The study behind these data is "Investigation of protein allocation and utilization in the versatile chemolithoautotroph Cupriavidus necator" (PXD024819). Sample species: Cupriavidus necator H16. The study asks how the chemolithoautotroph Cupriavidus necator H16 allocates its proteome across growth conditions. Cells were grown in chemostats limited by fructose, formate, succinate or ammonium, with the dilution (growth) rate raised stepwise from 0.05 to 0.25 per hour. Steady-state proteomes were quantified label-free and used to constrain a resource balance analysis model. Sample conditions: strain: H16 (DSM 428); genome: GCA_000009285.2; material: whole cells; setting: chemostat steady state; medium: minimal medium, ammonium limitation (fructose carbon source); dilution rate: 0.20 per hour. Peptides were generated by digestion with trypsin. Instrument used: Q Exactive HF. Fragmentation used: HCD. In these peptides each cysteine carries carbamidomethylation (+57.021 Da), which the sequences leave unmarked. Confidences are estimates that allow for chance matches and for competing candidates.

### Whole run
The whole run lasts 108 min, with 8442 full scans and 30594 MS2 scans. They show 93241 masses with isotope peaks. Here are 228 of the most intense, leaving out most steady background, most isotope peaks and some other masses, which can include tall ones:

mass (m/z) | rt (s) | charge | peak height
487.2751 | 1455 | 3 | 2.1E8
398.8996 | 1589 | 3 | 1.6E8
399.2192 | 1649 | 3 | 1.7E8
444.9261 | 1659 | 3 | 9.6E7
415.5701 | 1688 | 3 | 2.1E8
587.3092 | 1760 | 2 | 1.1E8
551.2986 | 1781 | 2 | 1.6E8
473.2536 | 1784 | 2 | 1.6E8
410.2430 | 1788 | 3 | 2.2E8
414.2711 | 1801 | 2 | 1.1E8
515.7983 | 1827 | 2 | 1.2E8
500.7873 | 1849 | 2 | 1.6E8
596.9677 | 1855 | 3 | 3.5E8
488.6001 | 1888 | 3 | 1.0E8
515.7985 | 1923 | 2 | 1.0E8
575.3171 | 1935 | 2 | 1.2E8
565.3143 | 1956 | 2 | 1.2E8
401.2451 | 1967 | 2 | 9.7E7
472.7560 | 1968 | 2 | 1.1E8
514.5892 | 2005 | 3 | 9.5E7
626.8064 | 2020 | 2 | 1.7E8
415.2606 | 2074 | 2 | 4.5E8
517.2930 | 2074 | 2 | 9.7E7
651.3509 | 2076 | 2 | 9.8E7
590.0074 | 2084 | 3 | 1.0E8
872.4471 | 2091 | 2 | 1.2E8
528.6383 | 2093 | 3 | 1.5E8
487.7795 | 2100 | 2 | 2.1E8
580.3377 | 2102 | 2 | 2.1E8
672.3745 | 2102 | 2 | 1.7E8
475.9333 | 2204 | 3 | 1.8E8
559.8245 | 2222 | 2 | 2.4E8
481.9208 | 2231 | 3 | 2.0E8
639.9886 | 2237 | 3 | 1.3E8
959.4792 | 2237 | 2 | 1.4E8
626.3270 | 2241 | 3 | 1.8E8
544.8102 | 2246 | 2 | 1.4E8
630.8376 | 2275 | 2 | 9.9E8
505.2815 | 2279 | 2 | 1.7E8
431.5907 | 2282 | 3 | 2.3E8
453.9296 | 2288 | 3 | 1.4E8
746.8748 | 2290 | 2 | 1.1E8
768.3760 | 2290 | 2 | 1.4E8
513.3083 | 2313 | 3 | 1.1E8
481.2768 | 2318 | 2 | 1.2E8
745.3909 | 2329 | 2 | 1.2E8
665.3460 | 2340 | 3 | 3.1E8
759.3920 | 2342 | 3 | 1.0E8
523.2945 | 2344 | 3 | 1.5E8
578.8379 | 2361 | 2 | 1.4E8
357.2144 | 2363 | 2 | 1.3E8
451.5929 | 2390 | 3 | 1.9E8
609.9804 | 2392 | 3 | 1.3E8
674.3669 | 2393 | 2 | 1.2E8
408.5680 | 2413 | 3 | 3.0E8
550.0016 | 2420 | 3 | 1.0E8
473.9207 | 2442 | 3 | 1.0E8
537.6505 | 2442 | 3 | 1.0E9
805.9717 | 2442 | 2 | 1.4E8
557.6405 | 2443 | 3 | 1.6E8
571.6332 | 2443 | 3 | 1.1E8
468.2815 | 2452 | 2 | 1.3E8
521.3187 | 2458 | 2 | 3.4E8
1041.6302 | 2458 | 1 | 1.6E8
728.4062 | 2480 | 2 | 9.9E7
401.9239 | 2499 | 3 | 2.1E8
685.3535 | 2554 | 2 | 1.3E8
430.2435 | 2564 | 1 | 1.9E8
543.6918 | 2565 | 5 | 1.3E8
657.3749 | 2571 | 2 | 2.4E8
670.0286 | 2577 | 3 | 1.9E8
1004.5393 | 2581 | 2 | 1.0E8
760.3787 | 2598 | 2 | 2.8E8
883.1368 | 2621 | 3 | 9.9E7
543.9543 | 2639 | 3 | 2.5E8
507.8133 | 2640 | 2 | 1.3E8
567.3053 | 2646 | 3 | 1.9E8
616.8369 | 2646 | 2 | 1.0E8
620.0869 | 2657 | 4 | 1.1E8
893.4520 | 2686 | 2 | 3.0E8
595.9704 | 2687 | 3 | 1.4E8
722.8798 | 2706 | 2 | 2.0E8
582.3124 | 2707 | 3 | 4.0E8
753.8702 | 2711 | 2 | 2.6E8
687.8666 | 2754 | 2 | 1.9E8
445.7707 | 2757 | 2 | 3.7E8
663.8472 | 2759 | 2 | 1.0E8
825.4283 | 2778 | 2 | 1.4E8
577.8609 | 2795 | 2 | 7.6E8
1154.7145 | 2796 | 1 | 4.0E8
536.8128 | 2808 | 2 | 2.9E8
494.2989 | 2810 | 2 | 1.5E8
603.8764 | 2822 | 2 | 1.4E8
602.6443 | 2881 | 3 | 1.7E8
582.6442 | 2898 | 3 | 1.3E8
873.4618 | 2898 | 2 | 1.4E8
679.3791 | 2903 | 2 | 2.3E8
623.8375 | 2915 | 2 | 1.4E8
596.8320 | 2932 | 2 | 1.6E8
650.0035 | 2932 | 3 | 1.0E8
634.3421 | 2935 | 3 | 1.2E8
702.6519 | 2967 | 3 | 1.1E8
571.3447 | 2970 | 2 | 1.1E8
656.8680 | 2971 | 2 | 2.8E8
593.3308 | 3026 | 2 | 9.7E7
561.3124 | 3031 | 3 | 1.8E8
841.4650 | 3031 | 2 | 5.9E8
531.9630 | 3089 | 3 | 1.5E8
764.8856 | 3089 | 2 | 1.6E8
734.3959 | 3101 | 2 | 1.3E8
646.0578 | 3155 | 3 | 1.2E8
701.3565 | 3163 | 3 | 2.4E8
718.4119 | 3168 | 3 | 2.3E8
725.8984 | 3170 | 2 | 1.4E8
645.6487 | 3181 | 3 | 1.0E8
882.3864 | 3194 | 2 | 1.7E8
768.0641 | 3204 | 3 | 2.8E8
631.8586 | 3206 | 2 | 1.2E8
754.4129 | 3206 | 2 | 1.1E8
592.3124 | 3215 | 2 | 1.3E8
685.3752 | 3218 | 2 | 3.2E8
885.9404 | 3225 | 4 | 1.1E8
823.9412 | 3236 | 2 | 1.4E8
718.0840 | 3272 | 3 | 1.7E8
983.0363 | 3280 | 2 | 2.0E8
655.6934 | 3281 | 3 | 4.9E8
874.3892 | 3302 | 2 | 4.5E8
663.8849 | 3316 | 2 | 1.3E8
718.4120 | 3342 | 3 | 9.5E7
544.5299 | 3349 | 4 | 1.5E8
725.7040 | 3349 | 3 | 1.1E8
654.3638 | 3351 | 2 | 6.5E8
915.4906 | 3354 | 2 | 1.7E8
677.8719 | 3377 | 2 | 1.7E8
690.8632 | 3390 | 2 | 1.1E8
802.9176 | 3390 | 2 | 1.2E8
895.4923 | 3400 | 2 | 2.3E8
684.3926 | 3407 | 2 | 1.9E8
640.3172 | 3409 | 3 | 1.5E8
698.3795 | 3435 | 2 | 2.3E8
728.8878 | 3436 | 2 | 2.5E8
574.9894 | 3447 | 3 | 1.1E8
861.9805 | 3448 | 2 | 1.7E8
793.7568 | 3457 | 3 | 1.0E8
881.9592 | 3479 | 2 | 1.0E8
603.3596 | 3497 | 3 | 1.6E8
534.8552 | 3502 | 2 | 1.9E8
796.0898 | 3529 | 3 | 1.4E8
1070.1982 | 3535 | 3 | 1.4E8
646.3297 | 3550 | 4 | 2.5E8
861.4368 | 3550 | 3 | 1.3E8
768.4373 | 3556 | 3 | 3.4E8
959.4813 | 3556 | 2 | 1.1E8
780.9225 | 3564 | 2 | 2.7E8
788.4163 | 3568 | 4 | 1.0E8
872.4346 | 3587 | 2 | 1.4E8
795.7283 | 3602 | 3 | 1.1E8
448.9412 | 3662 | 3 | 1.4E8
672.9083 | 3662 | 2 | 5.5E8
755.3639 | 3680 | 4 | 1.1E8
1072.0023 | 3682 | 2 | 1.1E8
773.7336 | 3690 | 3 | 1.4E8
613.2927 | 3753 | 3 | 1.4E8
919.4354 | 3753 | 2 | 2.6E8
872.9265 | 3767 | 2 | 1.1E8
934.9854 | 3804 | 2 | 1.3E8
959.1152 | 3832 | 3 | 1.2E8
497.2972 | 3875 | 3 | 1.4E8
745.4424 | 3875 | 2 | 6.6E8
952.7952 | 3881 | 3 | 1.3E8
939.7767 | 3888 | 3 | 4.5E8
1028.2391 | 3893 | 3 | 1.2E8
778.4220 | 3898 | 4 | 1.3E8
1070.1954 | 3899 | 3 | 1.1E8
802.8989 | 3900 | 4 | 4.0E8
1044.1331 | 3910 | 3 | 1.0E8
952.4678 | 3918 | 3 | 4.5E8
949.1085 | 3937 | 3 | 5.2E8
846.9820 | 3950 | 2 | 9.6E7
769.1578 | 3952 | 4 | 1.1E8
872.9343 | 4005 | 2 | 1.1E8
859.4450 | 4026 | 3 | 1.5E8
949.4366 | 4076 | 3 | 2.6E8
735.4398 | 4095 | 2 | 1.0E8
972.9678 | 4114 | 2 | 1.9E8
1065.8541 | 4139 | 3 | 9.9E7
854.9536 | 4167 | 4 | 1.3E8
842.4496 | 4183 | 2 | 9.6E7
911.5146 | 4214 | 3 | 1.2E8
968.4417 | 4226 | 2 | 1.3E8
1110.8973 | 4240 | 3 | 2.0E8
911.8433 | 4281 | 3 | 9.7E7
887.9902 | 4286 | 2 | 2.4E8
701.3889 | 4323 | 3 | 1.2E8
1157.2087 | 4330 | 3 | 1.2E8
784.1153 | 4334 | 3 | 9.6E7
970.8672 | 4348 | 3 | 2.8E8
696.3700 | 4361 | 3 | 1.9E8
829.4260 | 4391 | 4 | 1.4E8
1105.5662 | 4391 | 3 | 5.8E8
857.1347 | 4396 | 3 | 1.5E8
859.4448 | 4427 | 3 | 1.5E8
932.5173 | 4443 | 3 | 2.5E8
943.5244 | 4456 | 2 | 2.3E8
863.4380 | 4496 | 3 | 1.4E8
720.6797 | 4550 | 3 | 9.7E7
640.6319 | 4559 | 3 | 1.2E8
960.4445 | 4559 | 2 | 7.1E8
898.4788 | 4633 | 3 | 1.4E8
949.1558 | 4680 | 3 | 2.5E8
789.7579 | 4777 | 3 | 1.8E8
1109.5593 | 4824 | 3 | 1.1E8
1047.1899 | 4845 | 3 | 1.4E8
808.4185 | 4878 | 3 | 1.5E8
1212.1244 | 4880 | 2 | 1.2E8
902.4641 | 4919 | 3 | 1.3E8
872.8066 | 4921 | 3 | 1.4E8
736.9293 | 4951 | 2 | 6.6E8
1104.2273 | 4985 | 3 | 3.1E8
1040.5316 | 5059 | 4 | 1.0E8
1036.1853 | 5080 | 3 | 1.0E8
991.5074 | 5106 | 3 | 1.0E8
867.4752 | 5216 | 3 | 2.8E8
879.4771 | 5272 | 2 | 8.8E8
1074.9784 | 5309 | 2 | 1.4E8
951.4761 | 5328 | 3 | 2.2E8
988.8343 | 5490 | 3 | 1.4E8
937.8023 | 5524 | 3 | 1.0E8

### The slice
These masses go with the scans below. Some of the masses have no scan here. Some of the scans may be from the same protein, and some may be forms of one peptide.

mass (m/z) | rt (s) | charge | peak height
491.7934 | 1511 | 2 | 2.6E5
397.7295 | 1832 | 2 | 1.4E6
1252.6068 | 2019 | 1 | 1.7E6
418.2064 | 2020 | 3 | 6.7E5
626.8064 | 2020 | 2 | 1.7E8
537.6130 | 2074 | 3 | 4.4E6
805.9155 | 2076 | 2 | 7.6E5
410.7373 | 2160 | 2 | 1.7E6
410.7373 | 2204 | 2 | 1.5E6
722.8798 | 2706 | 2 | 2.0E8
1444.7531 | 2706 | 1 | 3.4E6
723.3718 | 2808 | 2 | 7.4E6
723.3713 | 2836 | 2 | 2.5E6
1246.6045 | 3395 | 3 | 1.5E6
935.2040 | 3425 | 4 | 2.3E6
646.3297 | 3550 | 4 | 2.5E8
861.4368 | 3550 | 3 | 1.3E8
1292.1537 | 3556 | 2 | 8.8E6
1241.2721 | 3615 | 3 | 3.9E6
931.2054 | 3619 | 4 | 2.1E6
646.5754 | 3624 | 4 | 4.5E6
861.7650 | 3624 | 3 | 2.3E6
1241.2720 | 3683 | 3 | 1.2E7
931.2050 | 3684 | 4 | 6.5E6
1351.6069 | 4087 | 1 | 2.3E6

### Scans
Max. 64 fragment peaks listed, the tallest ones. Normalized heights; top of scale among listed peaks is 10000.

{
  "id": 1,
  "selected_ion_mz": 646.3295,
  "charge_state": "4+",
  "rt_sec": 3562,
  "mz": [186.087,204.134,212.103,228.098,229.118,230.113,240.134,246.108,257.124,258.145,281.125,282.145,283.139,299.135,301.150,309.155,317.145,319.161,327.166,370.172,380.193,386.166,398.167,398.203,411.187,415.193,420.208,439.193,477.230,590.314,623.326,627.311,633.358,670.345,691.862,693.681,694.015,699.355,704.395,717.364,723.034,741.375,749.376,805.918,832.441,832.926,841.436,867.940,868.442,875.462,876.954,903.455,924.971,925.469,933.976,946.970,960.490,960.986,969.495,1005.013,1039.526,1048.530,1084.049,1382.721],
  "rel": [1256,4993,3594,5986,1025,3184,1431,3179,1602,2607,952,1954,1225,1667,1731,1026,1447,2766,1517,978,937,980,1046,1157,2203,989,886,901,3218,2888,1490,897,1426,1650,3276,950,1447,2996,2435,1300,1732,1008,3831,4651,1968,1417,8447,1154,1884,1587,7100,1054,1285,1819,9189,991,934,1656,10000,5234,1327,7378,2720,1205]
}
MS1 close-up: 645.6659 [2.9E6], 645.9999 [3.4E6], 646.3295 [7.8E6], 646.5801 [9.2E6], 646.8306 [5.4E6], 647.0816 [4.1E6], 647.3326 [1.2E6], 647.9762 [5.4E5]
Peak assignments:
y2 +GK: 204.134
y3 +N(+0.98): 319.161
y4 +T: 420.208
y5 +G: 477.230
y6 +L: 590.314
y8 +WV: 875.462
y12: 1382.721
y12++: 691.862
y13++ +D: 749.376
y14++ +I: 805.918
y15++ +A: 841.436
y16++ +A: 876.954
y17++ +N: 933.976
y18++ +A: 969.495
y19++ +A: 1005.013
y19+++: 670.345
y20++ +S: 1048.530
y20+++: 699.355
y21++ +A: 1084.049
y21+++: 723.034
b3 +GLS: 258.145
y3-H2O: 301.150
y5-H2O++: 230.113
y15-NH3++: 832.926
y16-NH3++: 868.442
y17-H2O++: 924.971
y17-NH3++: 925.469
y18-H2O++: 960.490
y18-NH3++: 960.986
y20-H2O++: 1039.526
b3-H2O: 240.134
b4-H2O: 327.166
b5-H2O: 398.203
b8-H2O: 627.311
int(AN): 186.087
int(SSA-H2O): 228.098
int(ID): 229.118
int(SSA): 246.108
int(AAN): 257.124
int(SSAA): 317.145
Best candidate: GLSSAASAANAAIDHVRDWVLGTN(+0.98)GK (firm, 98%)
Source protein: Malate dehydrogenase (mdh, Q0K8F5)

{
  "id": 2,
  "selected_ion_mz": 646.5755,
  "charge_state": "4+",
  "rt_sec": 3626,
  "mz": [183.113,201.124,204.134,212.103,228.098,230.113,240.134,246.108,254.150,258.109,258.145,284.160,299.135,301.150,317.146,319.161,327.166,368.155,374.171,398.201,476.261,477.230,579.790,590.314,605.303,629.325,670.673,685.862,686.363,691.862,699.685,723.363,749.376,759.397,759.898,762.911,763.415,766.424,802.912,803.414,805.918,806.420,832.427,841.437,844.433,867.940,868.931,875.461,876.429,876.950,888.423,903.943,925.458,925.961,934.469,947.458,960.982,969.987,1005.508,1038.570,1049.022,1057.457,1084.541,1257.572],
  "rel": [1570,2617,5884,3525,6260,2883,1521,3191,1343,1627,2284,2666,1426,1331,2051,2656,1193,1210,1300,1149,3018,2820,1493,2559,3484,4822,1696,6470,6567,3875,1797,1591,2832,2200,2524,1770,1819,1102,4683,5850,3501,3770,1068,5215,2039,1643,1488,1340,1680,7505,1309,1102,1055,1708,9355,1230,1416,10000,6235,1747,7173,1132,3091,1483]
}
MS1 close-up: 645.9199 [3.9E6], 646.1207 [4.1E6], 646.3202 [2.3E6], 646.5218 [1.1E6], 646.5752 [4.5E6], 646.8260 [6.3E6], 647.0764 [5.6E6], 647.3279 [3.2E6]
Relative to scan 1, this peptide measures about 0.98 Da heavier. Shared peaks include that scan's y5, y6, y8, y12++, y13++, y14++, y15++ and y16++. Shifted by that mass, divided by the ion's charge: that scan's y17++ to 934.469, y18++ to 969.987, y19++ to 1005.508, y19+++ to 670.673, y20++ to 1049.022.
Peak assignments:
y2 +GK: 204.134
y3 +N(+0.98): 319.161
y5 +GT: 477.230
y6 +L: 590.314
y8 +WV: 875.461
y12++: 691.862
y13++ +D: 749.376
y14++ +I: 805.918
y15++ +A: 841.437
y16++ +A: 876.950
y17++ +N(+0.98): 934.469
y18++ +A: 969.987
y19++ +A: 1005.508
y19+++: 670.673
y20++ +S: 1049.022
y20+++: 699.685
y21++ +A: 1084.541
y21+++: 723.363
b3 +GLS: 258.145
y3-H2O: 301.150
y5-H2O++: 230.113
y15-H2O++: 832.427
y17-H2O++: 925.458
y17-NH3++: 925.961
y18-H2O++: 960.982
b3-H2O: 240.134
b4-H2O: 327.166
b5-H2O: 398.201
int(LS-H2O): 183.113
int(LS): 201.124
int(SSA-H2O): 228.098
int(SSA): 246.108
int(AAN(+0.98)): 258.109
int(SSAA): 317.146
y14++ 13C: 806.420
Best candidate: GLSSAASAAN(+0.98)AAIDHVRDWVLGTN(+0.98)GK (firm, 99%)
Source protein: Malate dehydrogenase (mdh, Q0K8F5)

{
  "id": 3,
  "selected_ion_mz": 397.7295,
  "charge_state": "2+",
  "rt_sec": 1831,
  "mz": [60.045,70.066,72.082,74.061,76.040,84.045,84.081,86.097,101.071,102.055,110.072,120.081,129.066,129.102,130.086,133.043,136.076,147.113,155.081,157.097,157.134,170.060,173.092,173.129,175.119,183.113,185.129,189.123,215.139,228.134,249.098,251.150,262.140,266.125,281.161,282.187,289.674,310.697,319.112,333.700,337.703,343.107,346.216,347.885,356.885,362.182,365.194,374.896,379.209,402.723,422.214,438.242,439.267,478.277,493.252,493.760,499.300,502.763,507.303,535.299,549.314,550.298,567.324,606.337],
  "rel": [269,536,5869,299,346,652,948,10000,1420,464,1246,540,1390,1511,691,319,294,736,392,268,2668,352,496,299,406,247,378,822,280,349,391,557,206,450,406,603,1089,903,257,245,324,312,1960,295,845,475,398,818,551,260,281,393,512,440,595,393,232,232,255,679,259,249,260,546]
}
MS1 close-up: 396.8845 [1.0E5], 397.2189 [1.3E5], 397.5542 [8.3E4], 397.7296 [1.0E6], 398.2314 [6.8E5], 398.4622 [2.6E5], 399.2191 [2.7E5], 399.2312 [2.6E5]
Peak assignments:
y1 +G: 76.040
y2 +L: 189.123
y4 +HL: 439.267
y5 +Q: 567.324
y6++ +V: 333.700
b2 +AG: 129.066
b3 +V: 228.134
b5 +QH: 493.252
b6 +L: 606.337
y5-NH3: 550.298
a2: 101.071
int(GV-CO): 129.102
int(GV): 157.097
int(HL): 251.150
int(QH): 266.125
int(VQH): 365.194
int(QHL): 379.209
int(GVQH): 422.214
int(VQHL): 478.277
immonium V: 72.082
immonium Q-NH3: 84.045
immonium L/I: 86.097
immonium H: 110.072
Best candidate: AGVQHLLG (firm, 99%)
Source protein: Malate dehydrogenase (mdh, Q0K8F5)

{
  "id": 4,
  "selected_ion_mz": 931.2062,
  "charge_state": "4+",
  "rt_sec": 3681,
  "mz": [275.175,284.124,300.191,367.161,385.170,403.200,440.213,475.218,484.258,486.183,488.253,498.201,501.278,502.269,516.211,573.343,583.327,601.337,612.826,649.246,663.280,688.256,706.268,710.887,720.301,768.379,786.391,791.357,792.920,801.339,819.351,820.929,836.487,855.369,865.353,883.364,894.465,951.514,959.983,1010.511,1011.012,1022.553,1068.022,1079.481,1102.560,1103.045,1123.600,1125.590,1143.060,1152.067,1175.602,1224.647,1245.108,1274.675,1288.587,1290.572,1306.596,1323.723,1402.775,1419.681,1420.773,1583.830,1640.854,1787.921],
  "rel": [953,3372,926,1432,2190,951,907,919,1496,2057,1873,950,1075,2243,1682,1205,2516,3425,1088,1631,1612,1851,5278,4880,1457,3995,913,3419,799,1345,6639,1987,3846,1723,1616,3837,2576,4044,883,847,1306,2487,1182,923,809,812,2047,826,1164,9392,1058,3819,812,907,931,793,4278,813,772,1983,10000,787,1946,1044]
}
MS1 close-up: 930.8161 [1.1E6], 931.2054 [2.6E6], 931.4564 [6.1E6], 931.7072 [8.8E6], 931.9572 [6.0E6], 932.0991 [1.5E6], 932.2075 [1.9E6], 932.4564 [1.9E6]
Peak assignments:
y7: 836.487
y8 +N(+0.98): 951.514
y9 +A: 1022.553
y10 +T: 1123.600
y11 +T: 1224.647
y11++: 612.826
y12 +V: 1323.723
y13 +P: 1420.773
y13++: 710.887
y14 +Y: 1583.830
y15 +G: 1640.854
y15++: 820.929
y16 +F: 1787.921
y16++: 894.465
y17++ +M: 959.983
y18++ +T: 1010.511
y19++ +D: 1068.022
y21++ +PA: 1152.067
y21+++: 768.379
b3 +VVT: 300.191
b5 +MG: 488.253
b6 +I: 601.337
b13: 1306.596
b14 +I: 1419.681
y21-H2O++: 1143.060
b6-H2O: 583.327
b13-H2O: 1288.587
a6: 573.343
int(PAD): 284.124
int(PADT): 385.170
int(TMGI): 403.200
int(PSN(+0.98)GE): 486.183
int(PADTM): 516.211
int(PSN(+0.98)GEY): 649.246
int(PADTMF): 663.280
y18++ 13C: 1011.012
Best candidate: VVTMGIPSN(+0.98)GEYGIPADTMFGYPVTTAN(+0.98)GKYEIVK (good, 90%)
Source protein: Malate dehydrogenase (mdh, Q0K8F5)

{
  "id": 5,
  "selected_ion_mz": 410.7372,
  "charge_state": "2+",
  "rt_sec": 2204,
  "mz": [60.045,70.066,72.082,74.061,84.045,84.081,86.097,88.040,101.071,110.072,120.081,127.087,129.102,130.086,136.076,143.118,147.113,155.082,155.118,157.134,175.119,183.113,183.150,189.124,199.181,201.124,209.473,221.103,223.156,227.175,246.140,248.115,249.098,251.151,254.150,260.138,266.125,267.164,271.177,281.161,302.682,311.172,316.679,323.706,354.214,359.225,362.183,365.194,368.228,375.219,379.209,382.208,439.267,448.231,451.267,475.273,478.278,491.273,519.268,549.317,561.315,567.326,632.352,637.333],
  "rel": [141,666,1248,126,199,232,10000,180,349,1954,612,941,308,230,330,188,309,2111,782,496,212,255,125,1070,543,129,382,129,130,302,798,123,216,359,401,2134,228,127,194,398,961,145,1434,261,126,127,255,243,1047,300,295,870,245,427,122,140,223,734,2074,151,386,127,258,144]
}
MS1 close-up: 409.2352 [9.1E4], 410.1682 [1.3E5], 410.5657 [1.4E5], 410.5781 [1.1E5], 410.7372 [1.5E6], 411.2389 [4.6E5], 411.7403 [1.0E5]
Compared with scan 3, this peptide measures about 26.02 Da heavier. Shared peaks include that scan's y2, y4 and y5. Shifted by that mass: that scan's b2 to 155.082, b3 to 254.150, b5 to 519.268, b6 to 632.352.
Peak assignments:
y2 +LG: 189.124
y4 +HL: 439.267
y5 +Q: 567.326
b2 +(+26.02)-AG: 155.082
b3 +V: 254.150
b4 +Q: 382.208
b5 +H: 519.268
b5++: 260.138
b6 +L: 632.352
b6++: 316.679
a1: 70.066
a2: 127.087
a4: 354.214
a5: 491.273
int(LL-CO): 199.181
int(HL-CO): 223.156
int(LL): 227.175
int(HL): 251.151
int(QH): 266.125
int(VQH): 365.194
int(QHL): 379.209
int(VQHL): 478.278
immonium V: 72.082
immonium Q-NH3: 84.045
immonium L/I: 86.097
immonium Q: 101.071
immonium H: 110.072
Best candidate: (+26.02)-AGVQHLLG (good, 85%); alternatively none of these (speculative, 15%)
Source protein: Malate dehydrogenase (mdh, Q0K8F5)

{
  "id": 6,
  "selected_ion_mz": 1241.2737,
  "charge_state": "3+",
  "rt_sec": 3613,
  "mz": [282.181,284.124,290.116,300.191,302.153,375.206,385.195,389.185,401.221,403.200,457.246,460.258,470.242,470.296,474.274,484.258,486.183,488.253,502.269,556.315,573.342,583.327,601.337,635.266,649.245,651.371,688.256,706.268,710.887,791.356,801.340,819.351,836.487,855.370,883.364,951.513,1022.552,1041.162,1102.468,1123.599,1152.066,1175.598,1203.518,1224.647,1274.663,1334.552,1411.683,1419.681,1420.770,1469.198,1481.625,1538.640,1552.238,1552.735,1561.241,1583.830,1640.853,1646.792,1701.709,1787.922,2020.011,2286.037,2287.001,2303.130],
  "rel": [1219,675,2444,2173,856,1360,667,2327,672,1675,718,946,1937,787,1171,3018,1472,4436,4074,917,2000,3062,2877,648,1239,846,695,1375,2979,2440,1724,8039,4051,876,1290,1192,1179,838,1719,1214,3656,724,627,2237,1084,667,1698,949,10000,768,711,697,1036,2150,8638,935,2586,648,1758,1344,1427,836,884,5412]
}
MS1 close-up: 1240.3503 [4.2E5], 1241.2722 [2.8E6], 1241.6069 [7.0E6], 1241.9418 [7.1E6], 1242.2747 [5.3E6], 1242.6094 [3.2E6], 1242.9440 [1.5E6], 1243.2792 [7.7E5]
The same neutral mass as scan 4, in a different charge state. Shared peaks include that scan's y10, y11, y13, y13++, y14, y15, y16 and y21++.
Peak assignments:
y5: 651.371
y7 +GK: 836.487
y8 +N(+0.98): 951.513
y9 +A: 1022.552
y10 +T: 1123.599
y11 +T: 1224.647
y13 +PV: 1420.770
y13++: 710.887
y14 +Y: 1583.830
y15 +G: 1640.853
y16 +F: 1787.922
y18 +TM: 2020.011
y21 +PAD: 2303.130
y21++: 1152.066
y26++: 1411.683
y27++ +N(+0.98): 1469.198
y29++ +PS: 1561.241
b3 +VVT: 300.191
b5 +MG: 488.253
b6 +I: 601.337
b14: 1419.681
y4-H2O: 470.296
y29-H2O++: 1552.238
y29-NH3++: 1552.735
b3-H2O: 282.181
b5-H2O: 470.242
b6-H2O: 583.327
a5: 460.258
a6: 573.342
int(PAD): 284.124
int(TMG): 290.116
int(MGI): 302.153
int(VTMG): 389.185
int(TMGI): 403.200
int(PSN(+0.98)GE): 486.183
int(PSN(+0.98)GEY): 649.245
Best candidate: VVTMGIPSN(+0.98)GEYGIPADTMFGYPVTTAN(+0.98)GKYEIVK (firm, 98%)
Source protein: Malate dehydrogenase (mdh, Q0K8F5)

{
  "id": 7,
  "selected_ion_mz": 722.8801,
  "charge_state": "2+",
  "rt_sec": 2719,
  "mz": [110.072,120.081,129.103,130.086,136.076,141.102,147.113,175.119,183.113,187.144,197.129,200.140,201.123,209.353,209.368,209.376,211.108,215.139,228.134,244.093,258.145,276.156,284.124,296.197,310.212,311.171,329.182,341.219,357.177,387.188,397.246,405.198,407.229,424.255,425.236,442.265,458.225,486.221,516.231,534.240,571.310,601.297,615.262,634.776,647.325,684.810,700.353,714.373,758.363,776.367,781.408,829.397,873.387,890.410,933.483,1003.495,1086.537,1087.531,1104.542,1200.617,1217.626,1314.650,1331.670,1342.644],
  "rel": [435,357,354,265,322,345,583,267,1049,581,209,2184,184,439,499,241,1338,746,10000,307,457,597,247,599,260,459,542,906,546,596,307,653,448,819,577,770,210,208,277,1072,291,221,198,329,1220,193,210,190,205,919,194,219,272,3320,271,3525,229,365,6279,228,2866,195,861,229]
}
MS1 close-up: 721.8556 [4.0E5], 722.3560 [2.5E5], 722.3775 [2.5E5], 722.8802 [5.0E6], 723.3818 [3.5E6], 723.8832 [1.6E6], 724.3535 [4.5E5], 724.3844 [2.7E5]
Peak assignments:
y1 +K: 147.113
y2 +E: 276.156
y3 +E: 405.198
y4 +E: 534.240
y5 +L: 647.325
y6 +E: 776.367
y7 +N: 890.410
y8 +L: 1003.495
y9 +T: 1104.542
y10 +I: 1217.626
y11 +N: 1331.670
b2 +IN: 228.134
b3 +I: 341.219
b4 +T: 442.265
y1-H2O: 129.103
y1-NH3: 130.086
y2-H2O: 258.145
y3-H2O: 387.188
y4-H2O: 516.231
y6-H2O: 758.363
y7-NH3: 873.387
y9-H2O: 1086.537
y11-NH3: 1314.650
b2-NH3: 211.108
b4-H2O: 424.255
b4-NH3: 425.236
b7-NH3: 781.408
a2: 200.140
precursor-NH3++: 714.373
int(IT-CO): 187.144
int(IT-H2O): 197.129
int(IT): 215.139
int(NE): 244.093
int(NIT-H2O): 311.171
int(NIT): 329.182
int(LNE): 357.177
int(TLNE): 458.225
int(NELE): 486.221
Best candidate: INITLNELEEEK (firm, 99%)
Source protein: Malate dehydrogenase (mdh, Q0K8F5)

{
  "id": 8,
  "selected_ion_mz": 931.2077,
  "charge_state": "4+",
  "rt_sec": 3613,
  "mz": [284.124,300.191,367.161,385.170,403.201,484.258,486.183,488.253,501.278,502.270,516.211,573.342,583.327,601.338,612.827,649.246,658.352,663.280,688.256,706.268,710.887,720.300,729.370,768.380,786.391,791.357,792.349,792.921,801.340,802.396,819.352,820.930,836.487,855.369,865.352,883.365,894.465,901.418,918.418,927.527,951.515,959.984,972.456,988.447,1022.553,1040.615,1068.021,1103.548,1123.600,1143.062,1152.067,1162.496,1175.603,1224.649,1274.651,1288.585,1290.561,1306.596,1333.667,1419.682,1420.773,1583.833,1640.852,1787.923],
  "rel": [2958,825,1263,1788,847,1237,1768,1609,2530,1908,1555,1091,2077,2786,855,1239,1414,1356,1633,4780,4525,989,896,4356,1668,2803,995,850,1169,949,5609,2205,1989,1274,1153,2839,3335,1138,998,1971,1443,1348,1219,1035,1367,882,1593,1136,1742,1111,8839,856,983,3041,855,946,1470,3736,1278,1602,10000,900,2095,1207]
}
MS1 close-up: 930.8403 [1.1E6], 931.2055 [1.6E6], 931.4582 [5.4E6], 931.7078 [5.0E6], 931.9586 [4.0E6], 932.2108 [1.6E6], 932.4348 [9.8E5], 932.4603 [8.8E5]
Same neutral mass as scan 6, at another charge and at about the same time. Shared peaks include that scan's y10, y11, y13, y13++, y14, y15, y16 and y21++.
Peak assignments:
y7: 836.487
y8 +N(+0.98): 951.515
y9 +A: 1022.553
y10 +T: 1123.600
y11 +T: 1224.649
y11++: 612.827
y13 +PV: 1420.773
y13++: 710.887
y14 +Y: 1583.833
y15 +G: 1640.852
y15++: 820.930
y16 +F: 1787.923
y16++: 894.465
y17++ +M: 959.984
y19++ +DT: 1068.021
y20++ +A: 1103.548
y21++ +P: 1152.067
y21+++: 768.380
b3 +VVT: 300.191
b5 +MG: 488.253
b6 +I: 601.338
b13: 1306.596
b14 +I: 1419.682
y21-H2O++: 1143.062
b6-H2O: 583.327
b13-H2O: 1288.585
a6: 573.342
int(PAD): 284.124
int(PADT): 385.170
int(TMGI): 403.201
int(PSN(+0.98)GE): 486.183
int(PADTM): 516.211
int(PSN(+0.98)GEY): 649.246
int(PADTMF): 663.280
Best candidate: VVTMGIPSN(+0.98)GEYGIPADTMFGYPVTTAN(+0.98)GKYEIVK (good, 85%); alternatively none of these (speculative, 15%)
Source protein: Malate dehydrogenase (mdh, Q0K8F5)

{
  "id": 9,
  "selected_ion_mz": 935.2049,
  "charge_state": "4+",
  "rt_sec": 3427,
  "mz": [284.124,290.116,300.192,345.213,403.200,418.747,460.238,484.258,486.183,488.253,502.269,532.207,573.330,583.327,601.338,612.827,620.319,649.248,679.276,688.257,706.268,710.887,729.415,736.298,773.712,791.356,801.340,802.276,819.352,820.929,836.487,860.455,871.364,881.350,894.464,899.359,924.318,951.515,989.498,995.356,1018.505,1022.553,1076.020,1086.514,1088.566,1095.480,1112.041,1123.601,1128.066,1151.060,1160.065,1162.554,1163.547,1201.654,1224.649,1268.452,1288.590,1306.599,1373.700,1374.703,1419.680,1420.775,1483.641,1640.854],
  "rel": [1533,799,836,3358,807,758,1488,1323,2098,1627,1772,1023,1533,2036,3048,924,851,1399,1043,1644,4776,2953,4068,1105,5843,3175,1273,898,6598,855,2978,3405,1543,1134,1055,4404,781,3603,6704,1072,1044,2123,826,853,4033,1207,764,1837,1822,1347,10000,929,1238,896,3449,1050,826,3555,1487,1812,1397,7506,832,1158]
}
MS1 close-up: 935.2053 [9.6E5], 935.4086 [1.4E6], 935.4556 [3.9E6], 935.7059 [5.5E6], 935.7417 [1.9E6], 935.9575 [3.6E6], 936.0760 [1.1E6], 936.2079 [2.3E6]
Relative to scan 8, this peptide measures about 15.99 Da heavier. The peaks in common include that scan's y10, y11, y11++, y13, y13++, y15, y15++ and y16++. Shifted by that mass, divided by the ion's charge: that scan's y19++ to 1076.020, y21++ to 1160.065, y21+++ to 773.712.
Peak assignments:
y7: 836.487
y7++: 418.747
y8 +N(+0.98): 951.515
y9 +A: 1022.553
y10 +T: 1123.601
y11 +T: 1224.649
y11++: 612.827
y13 +PV: 1420.775
y13++: 710.887
y15 +GY: 1640.854
y15++: 820.929
y16++ +F: 894.464
y18++ +TM(+15.99): 1018.505
y19++ +D: 1076.020
y21++ +PA: 1160.065
y21+++: 773.712
b3 +VVT: 300.192
b5 +MG: 488.253
b6 +I: 601.338
b11: 1086.514
b13 +YG: 1306.599
b14 +I: 1419.680
y21-CH4SO++: 1128.066
y21-H2O++: 1151.060
b6-H2O: 583.327
b13-H2O: 1288.590
int(PAD): 284.124
int(TMG): 290.116
int(TMGI): 403.200
int(PSN(+0.98)GE): 486.183
int(PADTM(+15.99)): 532.207
int(PSN(+0.98)GEY): 649.248
int(PADTM(+15.99)F): 679.276
Best candidate: VVTMGIPSN(+0.98)GEYGIPADTM(+15.99)FGYPVTTAN(+0.98)GKYEIVK (fair, 80%); alternatively none of these (speculative, 20%)
Source protein: Malate dehydrogenase (mdh, Q0K8F5), if the peptide is right

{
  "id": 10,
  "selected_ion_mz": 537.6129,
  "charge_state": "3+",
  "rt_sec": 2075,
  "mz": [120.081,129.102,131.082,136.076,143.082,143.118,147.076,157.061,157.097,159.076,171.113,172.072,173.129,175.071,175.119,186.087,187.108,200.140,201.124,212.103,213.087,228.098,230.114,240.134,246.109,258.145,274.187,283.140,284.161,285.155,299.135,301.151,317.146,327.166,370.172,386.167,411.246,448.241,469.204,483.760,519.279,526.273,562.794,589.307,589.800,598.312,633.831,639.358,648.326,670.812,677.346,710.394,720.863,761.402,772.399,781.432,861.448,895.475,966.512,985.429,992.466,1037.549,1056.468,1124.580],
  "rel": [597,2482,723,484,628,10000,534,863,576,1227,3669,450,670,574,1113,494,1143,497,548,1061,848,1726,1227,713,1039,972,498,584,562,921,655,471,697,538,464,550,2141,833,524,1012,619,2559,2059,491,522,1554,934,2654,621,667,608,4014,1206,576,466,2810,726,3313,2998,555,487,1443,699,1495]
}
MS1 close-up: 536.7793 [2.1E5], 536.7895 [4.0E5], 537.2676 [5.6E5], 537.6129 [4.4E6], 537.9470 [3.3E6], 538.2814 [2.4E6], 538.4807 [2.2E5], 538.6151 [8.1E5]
Against scan 1, this peptide measures about 971.47 Da lighter. The peaks in common include that scan's b3. Moved by the same mass, divided by the ion's charge: scan 1's y12 to 411.246 (y3 here), y17++ to 448.241 (y8++ here), y18++ to 483.760 (y9++ here), y19++ to 519.279 (y10++ here), y20++ to 562.794 (y11++ here).
Peak assignments:
y1 +R: 175.119
y2 +V: 274.187
y3 +H: 411.246
y4 +D: 526.273
y5 +I: 639.358
y6 +A: 710.394
y7 +A: 781.432
y8 +N: 895.475
y8++: 448.241
y9 +A: 966.512
y9++: 483.760
y10 +A: 1037.549
y10++: 519.279
y11 +S: 1124.580
y11++: 562.794
y12++ +A: 598.312
y13++ +A: 633.831
y14++ +S: 677.346
y15++ +S: 720.863
b2 +GL: 171.113
b3 +S: 258.145
y12-H2O++: 589.307
y12-NH3++: 589.800
b3-H2O: 240.134
b4-H2O: 327.166
a2: 143.118
int(SA-CO): 131.082
int(AA): 143.082
int(SS-CO): 147.076
int(SS-H2O): 157.061
int(SA): 159.076
int(LS-CO): 173.129
int(SS): 175.071
int(AN): 186.087
int(LS): 201.124
int(SAA-H2O): 212.103
int(SSA-H2O): 228.098
int(SAA): 230.114
int(SSA): 246.109
int(AASA): 301.151
int(SSAA): 317.146
Best candidate: GLSSAASAANAAIDHVR (firm, 99%)
Source protein: Malate dehydrogenase (mdh, Q0K8F5)

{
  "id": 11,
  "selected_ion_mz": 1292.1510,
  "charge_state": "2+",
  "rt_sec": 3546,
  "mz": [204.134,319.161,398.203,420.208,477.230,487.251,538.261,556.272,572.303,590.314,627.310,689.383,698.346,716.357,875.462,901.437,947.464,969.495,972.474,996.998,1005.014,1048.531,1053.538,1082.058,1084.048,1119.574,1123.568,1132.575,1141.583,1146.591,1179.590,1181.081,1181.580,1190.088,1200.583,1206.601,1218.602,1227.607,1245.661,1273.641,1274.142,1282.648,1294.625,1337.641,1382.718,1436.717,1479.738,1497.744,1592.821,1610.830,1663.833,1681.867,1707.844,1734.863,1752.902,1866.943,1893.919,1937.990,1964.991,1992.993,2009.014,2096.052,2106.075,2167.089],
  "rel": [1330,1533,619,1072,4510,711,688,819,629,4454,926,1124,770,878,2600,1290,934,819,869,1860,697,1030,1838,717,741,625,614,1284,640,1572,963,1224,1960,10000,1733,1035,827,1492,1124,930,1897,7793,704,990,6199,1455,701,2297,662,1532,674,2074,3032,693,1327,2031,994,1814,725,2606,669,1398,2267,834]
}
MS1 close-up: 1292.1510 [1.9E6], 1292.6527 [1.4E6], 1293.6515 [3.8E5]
Peak assignments:
y2 +GK: 204.134
y3 +N(+0.98): 319.161
y4 +T: 420.208
y5 +G: 477.230
y6 +L: 590.314
y7 +V: 689.383
y8 +W: 875.462
y10 +RD: 1146.591
y11 +V: 1245.661
y12 +H: 1382.718
y13 +D: 1497.744
y14 +I: 1610.830
y15 +A: 1681.867
y16 +A: 1752.902
y17 +N: 1866.943
y18 +A: 1937.990
y18++: 969.495
y19 +A: 2009.014
y19++: 1005.014
y20 +S: 2096.052
y20++: 1048.531
y21 +A: 2167.089
y21++: 1084.048
y22++ +A: 1119.574
y24++ +SS: 1206.601
b6: 487.251
b9 +SAA: 716.357
b11 +NA: 901.437
b12 +A: 972.474
b14 +ID: 1200.583
b15 +H: 1337.641
b16 +V: 1436.717
b17 +R: 1592.821
b18 +D: 1707.844
b19 +W: 1893.919
b19++: 947.464
b20 +V: 1992.993
b20++: 996.998
b21 +L: 2106.075
b21++: 1053.538
b22++ +G: 1082.058
b23++ +T: 1132.575
b24++ +N(+0.98): 1190.088
b25++ +G: 1218.602
y6-H2O: 572.303
y13-H2O: 1479.738
b5-H2O: 398.203
b7-H2O: 556.272
b8-H2O: 627.310
b9-H2O: 698.346
b23-H2O++: 1123.568
b24-H2O++: 1181.081
b24-NH3++: 1181.580
a20: 1964.991
precursor-H2O++: 1282.648
Best candidate: GLSSAASAANAAIDHVRDWVLGTN(+0.98)GK via the M+1 peak (good, 90%)
Source protein: Malate dehydrogenase (mdh, Q0K8F5)

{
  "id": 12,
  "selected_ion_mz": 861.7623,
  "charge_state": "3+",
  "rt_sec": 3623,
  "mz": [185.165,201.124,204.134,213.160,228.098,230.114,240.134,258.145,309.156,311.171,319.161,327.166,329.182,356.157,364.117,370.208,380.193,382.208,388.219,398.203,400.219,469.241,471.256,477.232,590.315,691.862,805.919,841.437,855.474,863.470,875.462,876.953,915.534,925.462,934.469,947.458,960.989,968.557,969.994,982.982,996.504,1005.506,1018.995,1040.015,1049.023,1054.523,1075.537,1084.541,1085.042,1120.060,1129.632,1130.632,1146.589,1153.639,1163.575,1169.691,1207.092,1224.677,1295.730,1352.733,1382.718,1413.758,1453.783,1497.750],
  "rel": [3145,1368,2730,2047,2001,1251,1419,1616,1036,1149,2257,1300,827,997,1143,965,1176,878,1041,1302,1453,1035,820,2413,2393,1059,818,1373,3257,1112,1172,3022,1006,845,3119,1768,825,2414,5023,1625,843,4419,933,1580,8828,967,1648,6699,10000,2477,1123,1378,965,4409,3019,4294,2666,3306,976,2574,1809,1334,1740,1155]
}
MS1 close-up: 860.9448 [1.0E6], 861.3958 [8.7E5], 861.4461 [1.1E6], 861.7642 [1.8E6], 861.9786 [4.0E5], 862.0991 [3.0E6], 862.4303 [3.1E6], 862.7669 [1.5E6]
Same neutral mass as scan 2, at another charge and at about the same time. Recurring here: that scan's y14++, y15++, y16++, y17++, y18++, y19++, y20++ and y21++.
Peak assignments:
y2 +GK: 204.134
y3 +N(+0.98): 319.161
y5 +GT: 477.232
y6 +L: 590.315
y8 +WV: 875.462
y10 +RD: 1146.589
y12 +HV: 1382.718
y12++: 691.862
y13 +D: 1497.750
y14++ +I: 805.919
y15++ +A: 841.437
y16++ +A: 876.953
y17++ +N(+0.98): 934.469
y18++ +A: 969.994
y19++ +A: 1005.506
y20++ +S: 1049.023
y21++ +A: 1084.541
y22++ +A: 1120.060
y23++ +S: 1163.575
y24++ +S: 1207.092
b3 +GLS: 258.145
y5-H2O++: 230.114
y17-H2O++: 925.462
y18-H2O++: 960.989
y19-H2O++: 996.504
y20-H2O++: 1040.015
y21-H2O++: 1075.537
b3-H2O: 240.134
b4-H2O: 327.166
b5-H2O: 398.203
b6-H2O: 469.241
int(VL-CO): 185.165
int(LS): 201.124
int(VL): 213.160
y21++ 13C: 1085.042
Best candidate: GLSSAASAAN(+0.98)AAIDHVRDWVLGTN(+0.98)GK (firm, 99%)
Source protein: Malate dehydrogenase (mdh, Q0K8F5)

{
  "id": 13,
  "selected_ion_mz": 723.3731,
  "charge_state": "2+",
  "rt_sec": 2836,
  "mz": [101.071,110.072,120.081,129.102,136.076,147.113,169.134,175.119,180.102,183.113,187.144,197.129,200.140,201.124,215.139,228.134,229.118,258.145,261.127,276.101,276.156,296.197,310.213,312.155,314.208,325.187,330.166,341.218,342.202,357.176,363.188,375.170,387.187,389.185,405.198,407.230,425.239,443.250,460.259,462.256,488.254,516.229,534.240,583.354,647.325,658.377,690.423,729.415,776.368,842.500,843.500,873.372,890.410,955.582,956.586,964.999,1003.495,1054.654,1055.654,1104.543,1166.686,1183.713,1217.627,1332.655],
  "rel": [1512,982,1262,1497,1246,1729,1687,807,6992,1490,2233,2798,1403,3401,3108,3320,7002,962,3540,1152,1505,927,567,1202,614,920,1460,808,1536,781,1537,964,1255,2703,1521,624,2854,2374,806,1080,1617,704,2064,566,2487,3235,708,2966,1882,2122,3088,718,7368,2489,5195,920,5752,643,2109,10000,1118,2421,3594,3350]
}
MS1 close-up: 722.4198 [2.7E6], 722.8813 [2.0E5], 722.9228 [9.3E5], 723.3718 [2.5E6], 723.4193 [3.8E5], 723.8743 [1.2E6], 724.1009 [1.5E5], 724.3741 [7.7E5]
Against scan 7, the neutral mass is about 0.99 Da heavier. The peaks in common include scan 7's y3, y4, y5, y6, y7, y8, y9 and y10. Moved by the same mass: that scan's b2 to 229.118, b3 to 342.202, b4 to 443.250, y11 to 1332.655.
Peak assignments:
y1 +K: 147.113
y2 +E: 276.156
y3 +E: 405.198
y4 +E: 534.240
y5 +L: 647.325
y6 +E: 776.368
y7 +N: 890.410
y8 +L: 1003.495
y9 +T: 1104.543
y10 +I: 1217.627
y11 +N(+0.98): 1332.655
b2 +IN(+0.98): 229.118
b3 +I: 342.202
b4 +T: 443.250
y1-H2O: 129.102
y2-H2O: 258.145
y3-H2O: 387.187
y4-H2O: 516.229
b4-H2O: 425.239
a2: 201.124
a3: 314.208
int(IT-CO): 187.144
int(IT-H2O): 197.129
int(LN-CO): 200.140
int(IT): 215.139
int(LN): 228.134
int(N(+0.98)IT-H2O): 312.155
int(N(+0.98)IT): 330.166
int(LNE): 357.176
Best candidate: IN(+0.98)ITLNELEEEK (firm, 99%)
Source protein: Malate dehydrogenase (mdh, Q0K8F5)

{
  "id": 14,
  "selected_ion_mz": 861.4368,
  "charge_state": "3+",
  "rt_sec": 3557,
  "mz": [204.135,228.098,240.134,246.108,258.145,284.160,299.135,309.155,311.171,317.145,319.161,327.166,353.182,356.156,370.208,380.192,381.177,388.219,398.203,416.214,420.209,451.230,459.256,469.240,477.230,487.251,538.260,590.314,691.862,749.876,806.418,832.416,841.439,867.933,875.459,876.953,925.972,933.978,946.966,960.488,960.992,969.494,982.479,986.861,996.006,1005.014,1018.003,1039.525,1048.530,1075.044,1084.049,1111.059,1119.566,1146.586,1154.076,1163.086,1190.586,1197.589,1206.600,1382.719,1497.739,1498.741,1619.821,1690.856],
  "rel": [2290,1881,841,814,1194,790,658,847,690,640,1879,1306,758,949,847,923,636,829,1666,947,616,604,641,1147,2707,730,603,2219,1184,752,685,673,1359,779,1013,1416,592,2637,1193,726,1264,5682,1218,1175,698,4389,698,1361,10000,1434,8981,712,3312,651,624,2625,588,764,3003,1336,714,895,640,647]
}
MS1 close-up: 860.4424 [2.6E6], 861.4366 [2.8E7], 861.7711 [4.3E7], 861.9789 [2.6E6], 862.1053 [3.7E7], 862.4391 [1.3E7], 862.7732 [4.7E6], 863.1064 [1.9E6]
The same neutral mass as scan 1, at another charge and at about the same time. Recurring here: scan 1's y12++, y15++, y16++, y17++, y18++, y19++, y20++ and y21++.
Peak assignments:
y2 +GK: 204.135
y3 +N(+0.98): 319.161
y4 +T: 420.209
y5 +G: 477.230
y6 +L: 590.314
y8 +WV: 875.459
y10 +RD: 1146.586
y12 +HV: 1382.719
y12++: 691.862
y13 +D: 1497.739
y15++ +AI: 841.439
y16++ +A: 876.953
y17++ +N: 933.978
y18++ +A: 969.494
y19++ +A: 1005.014
y20++ +S: 1048.530
y21++ +A: 1084.049
y22++ +A: 1119.566
y23++ +S: 1163.086
y24++ +S: 1206.600
b3 +GLS: 258.145
b5 +SA: 416.214
b6 +A: 487.251
y18-H2O++: 960.488
y19-H2O++: 996.006
y20-H2O++: 1039.525
y21-H2O++: 1075.044
y22-NH3++: 1111.059
y23-H2O++: 1154.076
y24-H2O++: 1197.589
b3-H2O: 240.134
b4-H2O: 327.166
b5-H2O: 398.203
b6-H2O: 469.240
a5: 388.219
a6: 459.256
int(SSA-H2O): 228.098
int(SSA): 246.108
int(SSAA): 317.145
int(NAAI): 370.208
y18-H2O++ 13C: 960.992
y13 13C: 1498.741
Best candidate: GLSSAASAANAAIDHVRDWVLGTN(+0.98)GK (firm, 99%)
Source protein: Malate dehydrogenase (mdh, Q0K8F5)

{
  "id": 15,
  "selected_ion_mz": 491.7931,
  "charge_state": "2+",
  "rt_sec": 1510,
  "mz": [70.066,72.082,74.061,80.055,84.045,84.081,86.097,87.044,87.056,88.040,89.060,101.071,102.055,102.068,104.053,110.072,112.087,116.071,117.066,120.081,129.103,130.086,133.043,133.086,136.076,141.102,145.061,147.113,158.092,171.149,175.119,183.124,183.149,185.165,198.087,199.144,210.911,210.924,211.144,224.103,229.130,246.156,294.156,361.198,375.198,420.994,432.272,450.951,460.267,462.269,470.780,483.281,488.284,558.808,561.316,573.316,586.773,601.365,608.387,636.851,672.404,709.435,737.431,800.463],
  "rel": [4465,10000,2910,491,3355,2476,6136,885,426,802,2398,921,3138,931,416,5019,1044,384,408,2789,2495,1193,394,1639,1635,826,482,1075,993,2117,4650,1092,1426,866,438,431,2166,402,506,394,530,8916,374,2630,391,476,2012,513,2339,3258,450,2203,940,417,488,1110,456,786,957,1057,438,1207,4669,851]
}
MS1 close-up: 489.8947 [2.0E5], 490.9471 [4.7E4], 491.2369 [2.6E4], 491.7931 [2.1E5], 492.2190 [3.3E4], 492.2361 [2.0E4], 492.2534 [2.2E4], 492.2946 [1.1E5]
Peak assignments:
y1 +R: 175.119
y2 +A: 246.156
y3 +E: 375.198
y4 +I: 488.284
y5 +I: 601.365
y6 +A: 672.404
y8 +GA: 800.463
b1 +(+26.02)-R: 183.124
b6: 608.387
b7 +E: 737.431
y1-NH3: 158.092
y2-NH3: 229.130
b3-NH3: 294.156
a7: 709.435
precursor-NH3++: 483.281
immonium E-H2O: 84.045
immonium L/I: 86.097
immonium E: 102.055
immonium R-NH3: 112.087
Best candidate: (+26.02)-RGAAIIEAR (good, 85%); alternatively none of these (speculative, 15%)
Source protein: Malate dehydrogenase (mdh, Q0K8F5)

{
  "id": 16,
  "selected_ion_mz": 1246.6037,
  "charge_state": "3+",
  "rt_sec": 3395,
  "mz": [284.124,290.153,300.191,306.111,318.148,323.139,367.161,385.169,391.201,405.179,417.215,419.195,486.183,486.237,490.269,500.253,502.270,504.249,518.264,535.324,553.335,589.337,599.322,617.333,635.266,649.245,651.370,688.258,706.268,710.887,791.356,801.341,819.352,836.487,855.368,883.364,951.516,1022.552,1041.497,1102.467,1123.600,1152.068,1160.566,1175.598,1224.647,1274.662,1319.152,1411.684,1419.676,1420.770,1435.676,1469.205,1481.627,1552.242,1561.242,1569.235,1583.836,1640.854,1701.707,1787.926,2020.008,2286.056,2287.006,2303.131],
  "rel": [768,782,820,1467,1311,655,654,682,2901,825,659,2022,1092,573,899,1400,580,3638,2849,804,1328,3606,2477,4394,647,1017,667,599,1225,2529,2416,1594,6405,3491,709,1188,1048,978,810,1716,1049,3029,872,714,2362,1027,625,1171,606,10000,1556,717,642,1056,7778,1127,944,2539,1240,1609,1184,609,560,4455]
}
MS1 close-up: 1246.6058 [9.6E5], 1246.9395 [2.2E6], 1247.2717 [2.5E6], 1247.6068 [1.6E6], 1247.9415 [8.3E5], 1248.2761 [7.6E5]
Against scan 8, the neutral mass is about 15.99 Da heavier. Shared peaks include that scan's y10, y11, y13, y13++, y14, y15, y16 and y21++. Shifted by that mass: that scan's b5 to 504.249, b6 to 617.333, b14 to 1435.676.
Peak assignments:
y5: 651.370
y7 +GK: 836.487
y8 +N(+0.98): 951.516
y9 +A: 1022.552
y10 +T: 1123.600
y11 +T: 1224.647
y13 +PV: 1420.770
y13++: 710.887
y14 +Y: 1583.836
y15 +G: 1640.854
y16 +F: 1787.926
y18 +TM: 2020.008
y21 +PAD: 2303.131
y21++: 1152.068
y26++: 1411.684
y27++ +N(+0.98): 1469.205
y29++ +PS: 1561.242
b3 +VVT: 300.191
b5 +M(+15.99)G: 504.249
b6 +I: 617.333
b14: 1435.676
y29-H2O++: 1552.242
b5-H2O: 486.237
b6-CH4SO: 553.335
b6-H2O: 599.322
a6: 589.337
int(PAD): 284.124
int(TM(+15.99)G): 306.111
int(M(+15.99)GI): 318.148
int(PADT): 385.169
int(VTM(+15.99)G): 405.179
int(GYPV): 417.215
int(TM(+15.99)GI): 419.195
int(PSN(+0.98)GE): 486.183
int(PSN(+0.98)GEY): 649.245
Best candidate: VVTM(+15.99)GIPSN(+0.98)GEYGIPADTMFGYPVTTAN(+0.98)GKYEIVK (good, 95%)
Source protein: Malate dehydrogenase (mdh, Q0K8F5)

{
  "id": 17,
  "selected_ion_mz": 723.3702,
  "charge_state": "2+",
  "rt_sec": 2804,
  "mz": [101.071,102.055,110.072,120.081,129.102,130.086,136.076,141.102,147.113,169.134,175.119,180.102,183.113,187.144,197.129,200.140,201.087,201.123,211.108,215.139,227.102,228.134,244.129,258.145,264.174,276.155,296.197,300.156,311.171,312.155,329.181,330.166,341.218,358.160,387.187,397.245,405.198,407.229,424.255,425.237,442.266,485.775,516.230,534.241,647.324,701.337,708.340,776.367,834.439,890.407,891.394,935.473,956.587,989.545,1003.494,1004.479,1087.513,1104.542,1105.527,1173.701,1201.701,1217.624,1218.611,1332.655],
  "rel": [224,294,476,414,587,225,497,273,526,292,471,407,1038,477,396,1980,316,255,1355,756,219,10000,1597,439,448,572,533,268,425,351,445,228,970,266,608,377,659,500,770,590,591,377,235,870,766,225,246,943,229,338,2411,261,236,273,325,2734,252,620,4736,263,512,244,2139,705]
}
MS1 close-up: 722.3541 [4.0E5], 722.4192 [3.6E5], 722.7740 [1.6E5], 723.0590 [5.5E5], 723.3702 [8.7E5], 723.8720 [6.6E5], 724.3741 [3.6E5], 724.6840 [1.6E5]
The same precursor as scan 13. A modification may sit on another residue here, which would move the fragments between the two sites. Shared peaks include scan 13's y1, y2, y3, y4, y5, y6 and y11.
Peak assignments:
y1 +K: 147.113
y2 +E: 276.155
y3 +E: 405.198
y4 +E: 534.241
y5 +L: 647.324
y6 +E: 776.367
y7 +N(+0.98): 891.394
y8 +L: 1004.479
y9 +T: 1105.527
y10 +I: 1218.611
y11 +N: 1332.655
b2 +IN: 228.134
b3 +I: 341.218
b4 +T: 442.266
y1-H2O: 129.102
y1-NH3: 130.086
y2-H2O: 258.145
y3-H2O: 387.187
y4-H2O: 516.230
y9-H2O: 1087.513
b2-NH3: 211.108
b4-H2O: 424.255
b4-NH3: 425.237
a2: 200.140
int(IT-CO): 187.144
int(IT-H2O): 197.129
int(IT): 215.139
int(NIT-H2O): 311.171
int(TLN(+0.98)-H2O): 312.155
int(NIT): 329.181
int(TLN(+0.98)): 330.166
int(LN(+0.98)E): 358.160
immonium E: 102.055
Best candidate: INITLN(+0.98)ELEEEK (firm, 99%)
Source protein: Malate dehydrogenase (mdh, Q0K8F5)

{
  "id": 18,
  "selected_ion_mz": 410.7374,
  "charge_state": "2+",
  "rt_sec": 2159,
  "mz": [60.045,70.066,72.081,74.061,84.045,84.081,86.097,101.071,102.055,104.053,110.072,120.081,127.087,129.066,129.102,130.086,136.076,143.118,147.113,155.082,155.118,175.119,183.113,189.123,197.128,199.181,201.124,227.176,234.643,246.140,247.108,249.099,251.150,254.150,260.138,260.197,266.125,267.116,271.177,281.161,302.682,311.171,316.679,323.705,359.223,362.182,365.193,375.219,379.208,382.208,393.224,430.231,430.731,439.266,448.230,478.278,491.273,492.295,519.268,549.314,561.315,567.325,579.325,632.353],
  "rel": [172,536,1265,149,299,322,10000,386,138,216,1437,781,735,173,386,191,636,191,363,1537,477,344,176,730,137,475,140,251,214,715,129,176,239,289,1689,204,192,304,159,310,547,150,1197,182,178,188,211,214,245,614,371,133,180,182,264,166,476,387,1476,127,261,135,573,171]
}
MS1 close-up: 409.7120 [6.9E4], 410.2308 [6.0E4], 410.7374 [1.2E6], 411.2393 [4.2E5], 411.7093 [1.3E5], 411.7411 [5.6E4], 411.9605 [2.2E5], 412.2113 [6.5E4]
The same precursor as scan 5. Recurring here: scan 5's b4, b5, b5++, b6, b6++, y2, y4 and y5.
Peak assignments:
y2 +LG: 189.123
y4 +HL: 439.266
y5 +Q: 567.325
b2 +(+26.02)-AG: 155.082
b3 +V: 254.150
b4 +Q: 382.208
b5 +H: 519.268
b5++: 260.138
b6 +L: 632.353
b6++: 316.679
a1: 70.066
a2: 127.087
a5: 491.273
int(LL-CO): 199.181
int(LL): 227.176
int(HL): 251.150
int(QH): 266.125
int(VQH): 365.193
int(QHL): 379.208
int(VQHL): 478.278
int(QHLL): 492.295
immonium V: 72.081
immonium Q-NH3: 84.045
immonium L/I: 86.097
immonium Q: 101.071
immonium H: 110.072
Best candidate: (+26.02)-AGVQHLLG (good, 85%); alternatively none of these (speculative, 15%)
Source protein: Malate dehydrogenase (mdh, Q0K8F5)

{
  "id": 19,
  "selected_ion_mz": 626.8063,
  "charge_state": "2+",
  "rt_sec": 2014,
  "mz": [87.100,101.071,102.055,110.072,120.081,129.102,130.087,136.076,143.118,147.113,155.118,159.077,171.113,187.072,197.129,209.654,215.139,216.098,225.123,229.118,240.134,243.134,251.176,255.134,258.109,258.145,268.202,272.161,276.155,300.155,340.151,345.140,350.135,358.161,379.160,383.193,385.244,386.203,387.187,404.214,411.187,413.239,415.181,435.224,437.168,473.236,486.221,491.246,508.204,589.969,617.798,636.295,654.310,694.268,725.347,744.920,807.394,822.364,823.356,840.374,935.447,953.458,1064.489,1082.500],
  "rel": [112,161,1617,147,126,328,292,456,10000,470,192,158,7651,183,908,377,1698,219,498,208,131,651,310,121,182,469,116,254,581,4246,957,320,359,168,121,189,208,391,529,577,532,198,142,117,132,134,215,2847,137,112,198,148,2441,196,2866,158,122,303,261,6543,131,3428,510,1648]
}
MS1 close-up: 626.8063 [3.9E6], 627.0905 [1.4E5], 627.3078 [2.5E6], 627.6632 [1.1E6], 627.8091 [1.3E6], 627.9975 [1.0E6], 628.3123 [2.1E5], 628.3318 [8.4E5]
Peak assignments:
y1 +K: 147.113
y2 +E: 276.155
y3 +Q: 404.214
y4 +S: 491.246
y5 +Y: 654.310
y6 +A: 725.347
y7 +D: 840.374
y8 +I: 953.458
y9 +E: 1082.500
b2 +GL: 171.113
b3 +E: 300.155
b4 +I: 413.239
y1-H2O: 129.102
y1-NH3: 130.087
y2-H2O: 258.145
y3-H2O: 386.203
y3-NH3: 387.187
y4-H2O: 473.236
y5-H2O: 636.295
y7-H2O: 822.364
y8-H2O: 935.447
y9-H2O: 1064.489
a2: 143.118
a3: 272.161
a4: 385.244
precursor-H2O++: 617.798
int(DA-CO): 159.077
int(DA): 187.072
int(LE-CO): 215.139
int(SQ): 216.098
int(LE-H2O): 225.123
int(ID): 229.118
int(LE): 243.134
int(QE): 258.109
int(EID-H2O): 340.151
int(SQE): 345.140
int(DAY): 350.135
int(EID): 358.161
int(YSQ): 379.160
int(DAYS): 437.168
int(YSQE): 508.204
immonium Q: 101.071
immonium E: 102.055
immonium Y: 136.076
Best candidate: GLEIDAYSQEK (firm, 99%)
Source protein: Malate dehydrogenase (mdh, Q0K8F5)

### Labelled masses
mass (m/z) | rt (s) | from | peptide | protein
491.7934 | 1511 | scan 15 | (+26.02)-RGAAIIEAR | mdh
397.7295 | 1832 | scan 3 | AGVQHLLG | mdh
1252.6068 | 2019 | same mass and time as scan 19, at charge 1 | GLEIDAYSQEK | mdh
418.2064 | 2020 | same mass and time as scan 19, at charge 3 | GLEIDAYSQEK | mdh
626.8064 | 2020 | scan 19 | GLEIDAYSQEK | mdh
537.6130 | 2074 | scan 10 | GLSSAASAANAAIDHVR | mdh
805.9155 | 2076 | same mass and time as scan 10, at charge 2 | GLSSAASAANAAIDHVR | mdh
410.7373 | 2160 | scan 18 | (+26.02)-AGVQHLLG | mdh
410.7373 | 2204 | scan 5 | (+26.02)-AGVQHLLG | mdh
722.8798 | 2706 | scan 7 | INITLNELEEEK | mdh
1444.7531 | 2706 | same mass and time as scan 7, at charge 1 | INITLNELEEEK | mdh
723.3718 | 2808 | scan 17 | INITLN(+0.98)ELEEEK | mdh
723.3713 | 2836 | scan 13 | IN(+0.98)ITLNELEEEK | mdh
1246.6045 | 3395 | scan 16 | VVTM(+15.99)GIPSN(+0.98)GEYGIPADTMFGYPVTTAN(+0.98)GKYEIVK | mdh
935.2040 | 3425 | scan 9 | VVTMGIPSN(+0.98)GEYGIPADTM(+15.99)FGYPVTTAN(+0.98)GKYEIVK (uncertain) | mdh, if the peptide is right
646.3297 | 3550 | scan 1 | GLSSAASAANAAIDHVRDWVLGTN(+0.98)GK | mdh
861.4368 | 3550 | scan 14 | GLSSAASAANAAIDHVRDWVLGTN(+0.98)GK | mdh
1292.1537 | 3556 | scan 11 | GLSSAASAANAAIDHVRDWVLGTN(+0.98)GK via the M+1 peak | mdh
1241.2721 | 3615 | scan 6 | VVTMGIPSN(+0.98)GEYGIPADTMFGYPVTTAN(+0.98)GKYEIVK | mdh
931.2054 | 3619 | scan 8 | VVTMGIPSN(+0.98)GEYGIPADTMFGYPVTTAN(+0.98)GKYEIVK | mdh
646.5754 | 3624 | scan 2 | GLSSAASAAN(+0.98)AAIDHVRDWVLGTN(+0.98)GK | mdh
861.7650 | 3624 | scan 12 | GLSSAASAAN(+0.98)AAIDHVRDWVLGTN(+0.98)GK | mdh
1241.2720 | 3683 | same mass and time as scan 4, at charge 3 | VVTMGIPSN(+0.98)GEYGIPADTMFGYPVTTAN(+0.98)GKYEIVK | mdh
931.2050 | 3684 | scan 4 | VVTMGIPSN(+0.98)GEYGIPADTMFGYPVTTAN(+0.98)GKYEIVK | mdh
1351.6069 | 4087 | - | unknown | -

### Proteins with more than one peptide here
- Scans 1, 2, 3, 4, 5, 6, 7, 8, 10, 11, 12, 13, 14, 15, 16, 17, 18 and 19: 7 peptides of Malate dehydrogenase (mdh, Q0K8F5). These scans cover residues 227-327 of its 327 residues. Scan 9 may belong here too.